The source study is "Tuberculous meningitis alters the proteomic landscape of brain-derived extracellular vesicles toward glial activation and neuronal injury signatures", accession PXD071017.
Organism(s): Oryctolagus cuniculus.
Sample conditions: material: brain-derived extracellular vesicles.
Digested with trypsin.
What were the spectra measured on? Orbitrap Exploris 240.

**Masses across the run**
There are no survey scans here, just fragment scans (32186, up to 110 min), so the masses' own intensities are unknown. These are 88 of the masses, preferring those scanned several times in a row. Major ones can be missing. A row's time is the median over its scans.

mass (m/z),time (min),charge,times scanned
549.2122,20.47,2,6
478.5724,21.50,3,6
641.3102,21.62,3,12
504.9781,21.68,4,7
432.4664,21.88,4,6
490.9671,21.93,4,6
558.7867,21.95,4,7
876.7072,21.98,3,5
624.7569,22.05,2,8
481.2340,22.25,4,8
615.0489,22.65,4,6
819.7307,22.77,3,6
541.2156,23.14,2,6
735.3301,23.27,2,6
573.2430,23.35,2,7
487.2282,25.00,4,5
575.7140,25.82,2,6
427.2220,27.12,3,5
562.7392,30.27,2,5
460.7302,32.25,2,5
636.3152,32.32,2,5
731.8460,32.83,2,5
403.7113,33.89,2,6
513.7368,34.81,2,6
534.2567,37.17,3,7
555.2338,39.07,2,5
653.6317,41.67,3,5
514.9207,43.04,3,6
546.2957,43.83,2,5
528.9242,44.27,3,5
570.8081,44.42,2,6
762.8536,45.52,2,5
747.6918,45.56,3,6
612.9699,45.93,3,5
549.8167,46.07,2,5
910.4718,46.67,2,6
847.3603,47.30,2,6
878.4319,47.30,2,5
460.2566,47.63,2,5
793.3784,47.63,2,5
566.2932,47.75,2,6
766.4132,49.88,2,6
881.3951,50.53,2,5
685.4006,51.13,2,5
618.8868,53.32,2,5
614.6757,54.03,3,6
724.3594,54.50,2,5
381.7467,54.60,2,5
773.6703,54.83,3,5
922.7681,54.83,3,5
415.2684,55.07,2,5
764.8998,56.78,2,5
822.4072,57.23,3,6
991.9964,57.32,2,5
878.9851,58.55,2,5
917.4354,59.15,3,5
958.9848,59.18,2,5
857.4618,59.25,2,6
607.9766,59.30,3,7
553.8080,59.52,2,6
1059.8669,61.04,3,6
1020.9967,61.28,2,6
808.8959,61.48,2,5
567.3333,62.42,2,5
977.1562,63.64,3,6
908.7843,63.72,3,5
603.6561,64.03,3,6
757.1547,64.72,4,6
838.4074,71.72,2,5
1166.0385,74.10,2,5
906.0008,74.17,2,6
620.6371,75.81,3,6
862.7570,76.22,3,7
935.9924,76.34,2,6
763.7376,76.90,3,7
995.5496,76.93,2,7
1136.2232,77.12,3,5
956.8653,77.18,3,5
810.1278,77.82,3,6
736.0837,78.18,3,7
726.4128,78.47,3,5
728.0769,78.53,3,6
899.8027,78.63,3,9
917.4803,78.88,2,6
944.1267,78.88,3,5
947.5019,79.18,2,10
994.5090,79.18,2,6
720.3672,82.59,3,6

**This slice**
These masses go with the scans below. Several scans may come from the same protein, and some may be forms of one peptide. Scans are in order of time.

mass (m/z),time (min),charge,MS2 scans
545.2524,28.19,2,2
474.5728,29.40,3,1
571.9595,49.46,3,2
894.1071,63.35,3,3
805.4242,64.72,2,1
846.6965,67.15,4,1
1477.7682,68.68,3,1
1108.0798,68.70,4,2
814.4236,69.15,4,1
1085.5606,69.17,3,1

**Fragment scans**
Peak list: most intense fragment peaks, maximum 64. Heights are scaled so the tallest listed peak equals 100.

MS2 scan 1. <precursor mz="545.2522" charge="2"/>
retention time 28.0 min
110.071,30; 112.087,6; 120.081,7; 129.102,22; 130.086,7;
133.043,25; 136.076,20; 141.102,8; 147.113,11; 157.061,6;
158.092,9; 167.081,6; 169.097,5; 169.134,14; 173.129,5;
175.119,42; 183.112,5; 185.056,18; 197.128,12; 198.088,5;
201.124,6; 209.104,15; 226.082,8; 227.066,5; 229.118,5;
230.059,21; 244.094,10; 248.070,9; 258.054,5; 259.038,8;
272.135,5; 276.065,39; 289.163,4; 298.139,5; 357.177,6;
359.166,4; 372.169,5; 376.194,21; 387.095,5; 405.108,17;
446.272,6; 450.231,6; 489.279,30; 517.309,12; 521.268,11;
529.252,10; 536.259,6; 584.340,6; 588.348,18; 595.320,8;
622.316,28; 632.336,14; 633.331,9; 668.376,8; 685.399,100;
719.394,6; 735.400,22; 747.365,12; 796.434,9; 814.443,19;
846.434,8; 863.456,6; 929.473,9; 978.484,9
Likeliest peptide: C(+57.02)DEPVLSNR
ID confidence: firm, 99%
Other candidates: none found
Source protein: Phosphatidylethanolamine-binding protein 1 (PEBP1, Q8MK67)
Annotation: 112.087 (immonium R-NH3) | 133.043 (a1) | 158.092 (y1-NH3) | 169.134 (internal PV-CO) | 173.129 (internal LS-CO) | 175.119 (y1) | 183.112 (internal LS-H2O) | 197.128 (internal PV) | 201.124 (internal LS) | 248.070 (a2) | 258.054 (b2-H2O) | 272.135 (y2-NH3) | 276.065 (b2) | 289.163 (y2) | 359.166 (y3-NH3) | 376.194 (y3) | 387.095 (b3-H2O) | 405.108 (b3) | 489.279 (y4) | 588.348 (y5) | 668.376 (y6-NH3) | 685.399 (y6) | 796.434 (y7-H2O) | 814.443 (y7) | 929.473 (y8)

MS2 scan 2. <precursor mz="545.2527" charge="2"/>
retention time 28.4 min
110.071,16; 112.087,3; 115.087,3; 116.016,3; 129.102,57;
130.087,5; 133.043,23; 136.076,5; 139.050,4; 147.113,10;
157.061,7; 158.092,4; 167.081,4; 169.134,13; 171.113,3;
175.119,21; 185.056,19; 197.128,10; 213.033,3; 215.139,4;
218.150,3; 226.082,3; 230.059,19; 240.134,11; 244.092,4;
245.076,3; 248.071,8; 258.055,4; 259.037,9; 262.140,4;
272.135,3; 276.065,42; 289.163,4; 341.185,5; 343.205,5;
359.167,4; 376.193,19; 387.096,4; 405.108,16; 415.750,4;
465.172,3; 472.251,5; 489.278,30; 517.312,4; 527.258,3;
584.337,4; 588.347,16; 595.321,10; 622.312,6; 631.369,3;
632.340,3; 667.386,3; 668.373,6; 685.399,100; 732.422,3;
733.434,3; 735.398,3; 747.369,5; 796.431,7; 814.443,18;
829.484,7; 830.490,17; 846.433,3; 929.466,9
The same precursor as scan 1 and at about the same time. Shared peaks include that scan's y1, y2, y3, y4, y5, y6, y7 and y8.
Likeliest peptide: C(+57.02)DEPVLSNR
ID confidence: firm, 99%
Other candidates: none found
Source protein: Phosphatidylethanolamine-binding protein 1 (PEBP1, Q8MK67)
Annotation: 112.087 (immonium R-NH3) | 133.043 (a1) | 158.092 (y1-NH3) | 169.134 (internal PV-CO) | 175.119 (y1) | 197.128 (internal PV) | 245.076 (internal DE) | 248.071 (a2) | 258.055 (b2-H2O) | 272.135 (y2-NH3) | 276.065 (b2) | 289.163 (y2) | 343.205 (y6++) | 359.167 (y3-NH3) | 376.193 (y3) | 387.096 (b3-H2O) | 405.108 (b3) | 472.251 (y4-NH3) | 489.278 (y4) | 588.347 (y5) | 667.386 (y6-H2O) | 668.373 (y6-NH3) | 685.399 (y6) | 796.431 (y7-H2O) | 814.443 (y7) | 929.466 (y8)

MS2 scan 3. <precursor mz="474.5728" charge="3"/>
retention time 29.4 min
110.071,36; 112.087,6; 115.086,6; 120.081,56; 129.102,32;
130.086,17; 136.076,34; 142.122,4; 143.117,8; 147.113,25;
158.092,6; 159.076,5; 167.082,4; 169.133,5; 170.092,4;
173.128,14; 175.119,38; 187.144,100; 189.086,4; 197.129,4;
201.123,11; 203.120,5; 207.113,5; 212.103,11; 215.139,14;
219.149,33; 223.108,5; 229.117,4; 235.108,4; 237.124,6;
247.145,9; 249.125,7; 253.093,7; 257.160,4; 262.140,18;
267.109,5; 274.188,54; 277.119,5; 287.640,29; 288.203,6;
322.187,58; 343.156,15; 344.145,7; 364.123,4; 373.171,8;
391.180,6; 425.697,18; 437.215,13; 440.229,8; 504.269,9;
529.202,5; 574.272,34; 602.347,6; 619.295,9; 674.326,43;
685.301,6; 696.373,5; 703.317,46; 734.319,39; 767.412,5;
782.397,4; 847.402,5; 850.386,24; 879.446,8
Likeliest peptide: TSGQLSC(+57.02)ISFPPK
ID confidence: tentative, 55%
Other candidates: PNMVTPGHAC(+57.02)PIK [speculative, 5%]
Source protein: Dual serine/threonine and tyrosine protein kinase (DSTYK, A0A5F9CJ84), if the peptide is right
Annotation, assuming the first: 120.081 (immonium F) | 129.102 (y1-H2O) | 130.086 (y1-NH3) | 147.113 (y1) | 189.086 (b2) | 574.272 (b6) | 734.319 (b7) | 847.402 (b8)

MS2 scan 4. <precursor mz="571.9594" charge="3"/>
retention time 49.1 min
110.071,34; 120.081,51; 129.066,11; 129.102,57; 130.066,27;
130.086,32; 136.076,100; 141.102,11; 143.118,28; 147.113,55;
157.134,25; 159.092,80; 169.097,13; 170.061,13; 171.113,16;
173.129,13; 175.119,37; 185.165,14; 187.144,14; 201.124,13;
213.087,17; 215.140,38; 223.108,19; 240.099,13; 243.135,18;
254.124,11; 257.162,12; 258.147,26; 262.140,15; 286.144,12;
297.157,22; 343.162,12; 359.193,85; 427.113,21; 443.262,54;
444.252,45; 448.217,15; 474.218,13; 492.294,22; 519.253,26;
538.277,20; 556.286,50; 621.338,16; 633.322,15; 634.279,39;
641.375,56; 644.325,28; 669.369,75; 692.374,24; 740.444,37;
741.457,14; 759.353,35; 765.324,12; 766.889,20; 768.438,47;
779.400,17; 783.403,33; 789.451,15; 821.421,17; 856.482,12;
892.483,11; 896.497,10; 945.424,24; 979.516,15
Likeliest peptide: NRPTSIVWDGLDPDK via the M+1 peak
ID confidence: firm, 99%
Other candidates: none found
Source protein: Phosphatidylethanolamine-binding protein 1 (PEBP1, Q8MK67)
Annotation: 129.102 (y1-H2O) | 130.086 (y1-NH3) | 147.113 (y1) | 159.092 (immonium W) | 254.124 (b2-NH3) | 262.140 (y2) | 359.193 (y3) | 474.218 (y4) | 538.277 (b5-H2O) | 556.286 (b5) | 641.375 (a6) | 644.325 (y6) | 669.369 (b6) | 740.444 (a7) | 759.353 (y7) | 768.438 (b7) | 945.424 (y8)

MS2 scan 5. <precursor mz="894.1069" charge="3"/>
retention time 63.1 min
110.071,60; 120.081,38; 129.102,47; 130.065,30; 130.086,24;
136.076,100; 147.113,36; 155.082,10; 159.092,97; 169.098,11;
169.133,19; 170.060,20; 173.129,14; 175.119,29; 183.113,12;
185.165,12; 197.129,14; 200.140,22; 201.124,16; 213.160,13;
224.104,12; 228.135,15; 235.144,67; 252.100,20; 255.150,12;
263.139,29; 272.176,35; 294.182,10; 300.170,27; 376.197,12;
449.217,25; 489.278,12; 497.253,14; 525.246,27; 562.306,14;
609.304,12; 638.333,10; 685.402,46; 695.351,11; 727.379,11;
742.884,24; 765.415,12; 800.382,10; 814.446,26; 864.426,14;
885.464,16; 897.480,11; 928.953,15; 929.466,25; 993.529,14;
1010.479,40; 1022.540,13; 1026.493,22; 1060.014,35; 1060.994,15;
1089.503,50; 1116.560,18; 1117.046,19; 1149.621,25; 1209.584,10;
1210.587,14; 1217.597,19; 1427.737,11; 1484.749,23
Against scan 2, the neutral mass is about 1590.81 Da heavier. The peaks in common include that scan's y1, y3, y4, y6, y7 and y8.
Likeliest peptide: YVWLVYEQDGPLKC(+57.02)DEPVLSNR
ID confidence: firm, 99%
Other candidates: none found
Source protein: Phosphatidylethanolamine-binding protein 1 (PEBP1, Q8MK67)
Annotation: 136.076 (immonium Y) | 155.082 (internal GP) | 159.092 (immonium W) | 169.133 (internal PV-CO) | 173.129 (internal LS-CO) | 175.119 (y1) | 183.113 (internal LS-H2O) | 185.165 (internal LV-CO) | 197.129 (internal PV) | 201.124 (internal LS) | 213.160 (internal LV) | 235.144 (a2) | 263.139 (b2) | 272.176 (internal WL-CO) | 300.170 (internal WL) | 376.197 (y3) | 449.217 (b3) | 489.278 (y4) | 562.306 (b4) | 609.304 (y10++) | 685.402 (y6) | 742.884 (y13++) | 814.446 (y7) | 864.426 (y15++) | 928.953 (y16++) | 929.466 (y8) | 1010.479 (y17++) | 1060.014 (y18++) | 1089.503 (y9) | 1116.560 (y19++) | 1209.584 (y20++) | 1217.597 (y10) | 1427.737 (y12) | 1484.749 (y13)

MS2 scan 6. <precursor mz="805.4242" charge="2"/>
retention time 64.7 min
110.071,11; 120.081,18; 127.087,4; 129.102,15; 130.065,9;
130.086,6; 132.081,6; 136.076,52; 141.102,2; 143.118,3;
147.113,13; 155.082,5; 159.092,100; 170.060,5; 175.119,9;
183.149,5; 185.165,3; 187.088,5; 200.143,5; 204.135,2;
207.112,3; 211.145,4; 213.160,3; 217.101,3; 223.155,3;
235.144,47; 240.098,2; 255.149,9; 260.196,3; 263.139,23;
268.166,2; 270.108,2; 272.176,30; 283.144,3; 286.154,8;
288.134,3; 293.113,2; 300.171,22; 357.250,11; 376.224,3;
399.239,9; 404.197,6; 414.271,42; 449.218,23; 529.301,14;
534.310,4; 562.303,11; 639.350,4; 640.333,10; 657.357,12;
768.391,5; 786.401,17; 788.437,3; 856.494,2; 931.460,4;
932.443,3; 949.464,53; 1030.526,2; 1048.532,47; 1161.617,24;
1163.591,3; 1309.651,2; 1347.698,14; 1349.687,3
Against scan 5, this peptide measures about 1070.47 Da lighter. Shared peaks include scan 5's b2, b3 and b4.
Likeliest peptide: YVWLVYEQDGPLK
ID confidence: good, 90%
Other candidates: none found
Source protein: Phosphatidylethanolamine-binding protein 1 (PEBP1, Q8MK67)
Annotation: 127.087 (internal GP-CO) | 129.102 (y1-H2O) | 130.086 (y1-NH3) | 136.076 (immonium Y) | 147.113 (y1) | 155.082 (internal GP) | 159.092 (immonium W) | 183.149 (internal PL-CO) | 185.165 (internal LV-CO) | 211.145 (internal PL) | 213.160 (internal LV) | 235.144 (a2) | 260.196 (y2) | 263.139 (b2) | 268.166 (internal GPL) | 270.108 (internal DGP) | 272.176 (internal WL-CO) | 286.154 (internal VW) | 293.113 (internal YE) | 300.171 (internal WL) | 357.250 (y3) | 376.224 (internal LVY) | 399.239 (internal VWL) | 414.271 (y4) | 449.218 (b3) | 529.301 (y5) | 534.310 (a4) | 562.303 (b4) | 639.350 (y6-H2O) | 640.333 (y6-NH3) | 657.357 (y6) | 768.391 (y7-H2O) | 786.401 (y7) | 931.460 (y8-H2O) | 932.443 (y8-NH3) | 949.464 (y8) | 1030.526 (y9-H2O) | 1048.532 (y9) | 1161.617 (y10) | 1347.698 (y11)

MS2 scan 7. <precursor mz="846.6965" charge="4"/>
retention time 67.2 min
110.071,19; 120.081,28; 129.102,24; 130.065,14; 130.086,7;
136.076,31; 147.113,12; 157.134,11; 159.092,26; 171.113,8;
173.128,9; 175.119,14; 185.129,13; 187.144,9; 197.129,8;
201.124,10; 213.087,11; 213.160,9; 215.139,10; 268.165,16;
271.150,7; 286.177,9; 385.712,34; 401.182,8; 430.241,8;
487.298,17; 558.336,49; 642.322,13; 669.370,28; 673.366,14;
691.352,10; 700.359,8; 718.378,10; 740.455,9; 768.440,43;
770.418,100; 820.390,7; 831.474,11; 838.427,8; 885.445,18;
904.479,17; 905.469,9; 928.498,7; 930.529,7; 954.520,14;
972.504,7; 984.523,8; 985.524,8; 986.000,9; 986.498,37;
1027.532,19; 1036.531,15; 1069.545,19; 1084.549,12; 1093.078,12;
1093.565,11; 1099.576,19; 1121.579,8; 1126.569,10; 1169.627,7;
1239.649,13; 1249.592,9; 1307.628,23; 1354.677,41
Likeliest peptide: NRPTSIVWDGLDPDKLYTLVLTDPDAPSRK via the M+1 peak
ID confidence: firm, 99%
Other candidates: none found
Source protein: Phosphatidylethanolamine-binding protein 1 (PEBP1, Q8MK67)
Annotation: 129.102 (y1-H2O) | 130.086 (y1-NH3) | 136.076 (immonium Y) | 147.113 (y1) | 159.092 (immonium W) | 171.113 (internal GL) | 173.128 (internal SI-CO) | 187.144 (internal TL-CO) | 197.129 (internal TL-H2O) | 201.124 (internal SI) | 213.087 (internal DP) | 213.160 (internal IV) | 215.139 (internal TL) | 271.150 (b2) | 385.712 (y7++) | 401.182 (internal VWD) | 487.298 (y4) | 558.336 (y5) | 669.370 (b6) | 673.366 (y6) | 691.352 (b18+++) | 718.378 (internal PDKLYT) | 768.440 (b7) | 770.418 (y7) | 885.445 (y8) | 904.479 (b16++) | 905.469 (y24+++) | 954.520 (b8) | 986.000 (b17++) | 986.498 (y9) | 1027.532 (b28+++) | 1036.531 (b18++) | 1069.545 (b9) | 1084.549 (b19-NH3++) | 1093.078 (b19++) | 1099.576 (y10) | 1126.569 (b10) | 1239.649 (b11) | 1354.677 (b12)

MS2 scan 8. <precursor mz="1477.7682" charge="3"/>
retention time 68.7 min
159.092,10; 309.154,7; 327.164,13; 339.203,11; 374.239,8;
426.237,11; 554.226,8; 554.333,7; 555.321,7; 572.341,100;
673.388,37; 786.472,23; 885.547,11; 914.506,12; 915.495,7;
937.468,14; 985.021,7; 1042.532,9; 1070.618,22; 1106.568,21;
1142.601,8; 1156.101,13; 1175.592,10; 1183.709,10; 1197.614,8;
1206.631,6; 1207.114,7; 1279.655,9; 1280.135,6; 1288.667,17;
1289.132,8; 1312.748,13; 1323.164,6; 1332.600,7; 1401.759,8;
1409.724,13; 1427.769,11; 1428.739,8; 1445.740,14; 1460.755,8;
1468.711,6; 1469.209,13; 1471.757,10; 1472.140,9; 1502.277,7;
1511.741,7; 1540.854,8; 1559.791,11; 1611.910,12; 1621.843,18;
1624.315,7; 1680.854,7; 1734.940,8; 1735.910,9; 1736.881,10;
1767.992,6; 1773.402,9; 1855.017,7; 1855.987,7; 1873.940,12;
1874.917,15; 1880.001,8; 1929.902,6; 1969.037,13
Likeliest peptide: WSGPLSLQEVEERPQHPLQVTYSGVALDELGQVLTPTQVK via the M+2 peak
ID confidence: tentative, 55%
Other candidates: WSGPLSLQEVEERPQHPLQ(+0.98)VTYSGVALDELGQVLTPTQVK via the M+1 peak [tentative, 45%]
Source protein: Phosphatidylethanolamine-binding protein 1 (PEBP1, Q8MK67)
Annotation, assuming the first: 159.092 (immonium W) | 339.203 (internal PLQ) | 374.239 (y3) | 426.237 (internal PTQV) | 554.333 (y5-H2O) | 555.321 (y5-NH3) | 572.341 (y5) | 673.388 (y6) | 786.472 (y7) | 885.547 (y8) | 937.468 (b16++) | 1042.532 (b18++) | 1070.618 (y10) | 1106.568 (b19++) | 1156.101 (b20++) | 1183.709 (y11) | 1197.614 (b21-H2O++) | 1206.631 (b21++) | 1279.655 (b22-NH3++) | 1312.748 (y12) | 1323.164 (b23-NH3++) | 1409.724 (b25++) | 1427.769 (y13) | 1511.741 (b13) | 1540.854 (y14) | 1611.910 (y15) | 1736.881 (b15) | 1767.992 (y17) | 1855.017 (y18) | 1873.940 (b16) | 1969.037 (b36-H2O++)

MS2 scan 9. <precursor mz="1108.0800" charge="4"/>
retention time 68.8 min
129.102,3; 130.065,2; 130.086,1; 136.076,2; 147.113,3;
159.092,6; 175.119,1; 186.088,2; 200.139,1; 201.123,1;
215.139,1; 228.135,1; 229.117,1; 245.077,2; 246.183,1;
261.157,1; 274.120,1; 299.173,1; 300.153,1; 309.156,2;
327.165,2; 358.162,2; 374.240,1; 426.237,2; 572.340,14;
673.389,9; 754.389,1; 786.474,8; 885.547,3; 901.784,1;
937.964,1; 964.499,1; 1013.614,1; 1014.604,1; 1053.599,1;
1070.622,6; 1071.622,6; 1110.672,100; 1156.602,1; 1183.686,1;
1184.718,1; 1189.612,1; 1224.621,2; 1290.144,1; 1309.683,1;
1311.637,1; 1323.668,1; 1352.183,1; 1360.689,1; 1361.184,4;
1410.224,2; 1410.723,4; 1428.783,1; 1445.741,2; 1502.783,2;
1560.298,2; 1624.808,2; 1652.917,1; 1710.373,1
Likeliest peptide: WSGPLSLQEVEERPQHPLQVTYSGVALDELGQVLTPTQVK
ID confidence: good, 90%
Other candidates: none found
Source protein: Phosphatidylethanolamine-binding protein 1 (PEBP1, Q8MK67)
Annotation: 129.102 (y1-H2O) | 130.086 (y1-NH3) | 136.076 (immonium Y) | 147.113 (y1) | 159.092 (immonium W) | 228.135 (internal GVA) | 246.183 (y2) | 274.120 (b2) | 299.173 (internal LGQ) | 309.156 (internal PTQ-H2O) | 327.165 (internal PTQ) | 358.162 (internal EVE) | 374.240 (y3) | 426.237 (internal PTQV) | 572.340 (y5) | 673.389 (y6) | 786.474 (y7) | 885.547 (y8) | 1053.599 (y10-NH3) | 1070.622 (y10) | 1071.622 (y10 M+1)

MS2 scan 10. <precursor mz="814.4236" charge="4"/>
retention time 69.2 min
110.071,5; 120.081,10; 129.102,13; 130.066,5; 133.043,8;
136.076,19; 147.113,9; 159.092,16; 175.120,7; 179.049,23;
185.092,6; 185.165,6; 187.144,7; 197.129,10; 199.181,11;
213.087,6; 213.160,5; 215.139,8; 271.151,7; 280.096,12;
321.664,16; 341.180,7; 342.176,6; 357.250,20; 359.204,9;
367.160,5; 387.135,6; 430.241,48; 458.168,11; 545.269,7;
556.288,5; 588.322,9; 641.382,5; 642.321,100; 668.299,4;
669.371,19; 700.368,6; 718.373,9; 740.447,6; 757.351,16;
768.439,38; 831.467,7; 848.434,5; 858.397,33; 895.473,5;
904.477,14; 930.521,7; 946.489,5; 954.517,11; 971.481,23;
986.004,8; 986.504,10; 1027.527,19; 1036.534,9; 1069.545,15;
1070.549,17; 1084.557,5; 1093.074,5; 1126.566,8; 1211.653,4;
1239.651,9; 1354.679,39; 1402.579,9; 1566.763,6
Likeliest peptide: NRPTSIVWDGLDPDKLYTLVLTDPDAPSR
ID confidence: firm, 99%
Other candidates: none found
Source protein: Phosphatidylethanolamine-binding protein 1 (PEBP1, Q8MK67)
Annotation: 136.076 (immonium Y) | 159.092 (immonium W) | 175.120 (y1) | 185.092 (internal PS) | 185.165 (internal IV-CO) | 187.144 (internal TL-CO) | 197.129 (internal TL-H2O) | 213.087 (internal DP) | 213.160 (internal IV) | 215.139 (internal TL) | 271.151 (b2) | 321.664 (y6++) | 342.176 (y3-NH3) | 359.204 (y3) | 430.241 (y4) | 545.269 (y5) | 556.288 (b5) | 642.321 (y6) | 669.371 (b6) | 740.447 (a7) | 757.351 (y7) | 768.439 (b7) | 858.397 (y8) | 895.473 (b16-H2O++) | 904.477 (b16++) | 954.517 (b8) | 971.481 (y9) | 986.004 (b17++) | 986.504 (b17++ M+1) | 1027.527 (b28+++) | 1036.534 (b18++) | 1069.545 (b9) | 1070.549 (y10) | 1084.557 (b19-NH3++) | 1093.074 (b19++) | 1126.566 (b10) | 1211.653 (a11) | 1239.651 (b11) | 1354.679 (b12) | 1566.763 (b14)

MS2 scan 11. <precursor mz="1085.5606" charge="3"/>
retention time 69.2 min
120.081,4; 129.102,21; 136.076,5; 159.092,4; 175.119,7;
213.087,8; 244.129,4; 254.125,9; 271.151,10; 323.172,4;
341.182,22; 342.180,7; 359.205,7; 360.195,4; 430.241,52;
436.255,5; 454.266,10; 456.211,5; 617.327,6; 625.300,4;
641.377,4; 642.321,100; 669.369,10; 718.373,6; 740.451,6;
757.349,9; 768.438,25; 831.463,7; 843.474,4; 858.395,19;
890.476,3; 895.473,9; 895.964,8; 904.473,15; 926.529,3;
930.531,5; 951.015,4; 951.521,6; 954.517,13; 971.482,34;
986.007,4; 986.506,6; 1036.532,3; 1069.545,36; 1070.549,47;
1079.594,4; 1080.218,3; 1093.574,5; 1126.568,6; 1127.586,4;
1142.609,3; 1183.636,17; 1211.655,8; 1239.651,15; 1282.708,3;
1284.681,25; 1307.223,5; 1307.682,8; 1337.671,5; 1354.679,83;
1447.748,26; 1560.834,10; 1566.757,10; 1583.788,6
The same neutral mass as scan 10, at another charge and at about the same time. Recurring here: scan 10's y1, y3, y4, y6, y7, y8, y9 and y10.
Likeliest peptide: NRPTSIVWDGLDPDKLYTLVLTDPDAPSR
ID confidence: firm, 99%
Other candidates: none found
Source protein: Phosphatidylethanolamine-binding protein 1 (PEBP1, Q8MK67)
Annotation: 136.076 (immonium Y) | 159.092 (immonium W) | 175.119 (y1) | 213.087 (internal DP) | 244.129 (internal DK) | 254.125 (b2-NH3) | 271.151 (b2) | 341.182 (internal PDK) | 342.180 (y3-NH3) | 359.205 (y3) | 430.241 (y4) | 454.266 (internal PDKL) | 456.211 (internal DPDK) | 617.327 (internal PDKLY) | 625.300 (y6-NH3) | 641.377 (a6) | 642.321 (y6) | 669.369 (b6) | 757.349 (y7) | 768.438 (b7) | 858.395 (y8) | 895.473 (b16-H2O++) | 895.964 (b16-NH3++) | 904.473 (b16++) | 926.529 (a8) | 951.015 (y17++) | 951.521 (y17++ M+1) | 954.517 (b8) | 971.482 (y9) | 986.007 (b17++) | 986.506 (b17++ M+1) | 1036.532 (b18++) | 1069.545 (b9) | 1070.549 (y10) | 1093.574 (y20++) | 1126.568 (b10) | 1142.609 (b20++) | 1183.636 (y11) | 1211.655 (a11) | 1239.651 (b11) | 1284.681 (y12) | 1354.679 (b12) | 1447.748 (y13) | 1560.834 (y14) | 1566.757 (b14)

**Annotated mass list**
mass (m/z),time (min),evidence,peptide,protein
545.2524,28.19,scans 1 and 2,C(+57.02)DEPVLSNR,PEBP1
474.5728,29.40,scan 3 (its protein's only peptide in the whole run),TSGQLSC(+57.02)ISFPPK (uncertain),"DSTYK, if the peptide is right (rests on one peptide)"
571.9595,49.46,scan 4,NRPTSIVWDGLDPDK via the M+1 peak,PEBP1
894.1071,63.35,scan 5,YVWLVYEQDGPLKC(+57.02)DEPVLSNR,PEBP1
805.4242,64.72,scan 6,YVWLVYEQDGPLK,PEBP1
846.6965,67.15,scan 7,NRPTSIVWDGLDPDKLYTLVLTDPDAPSRK via the M+1 peak,PEBP1
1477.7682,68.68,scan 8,WSGPLSLQEVEERPQHPLQVTYSGVALDELGQVLTPTQVK via the M+2 peak (uncertain),PEBP1
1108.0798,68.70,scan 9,WSGPLSLQEVEERPQHPLQVTYSGVALDELGQVLTPTQVK,PEBP1
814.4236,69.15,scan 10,NRPTSIVWDGLDPDKLYTLVLTDPDAPSR,PEBP1
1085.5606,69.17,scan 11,NRPTSIVWDGLDPDKLYTLVLTDPDAPSR,PEBP1

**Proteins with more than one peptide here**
- Scans 1, 2, 4, 5, 6, 7, 8, 9, 10 and 11: 7 peptides of Phosphatidylethanolamine-binding protein 1 (PEBP1, Q8MK67). These scans cover residues 8-77 and 120-141 of its 187 residues.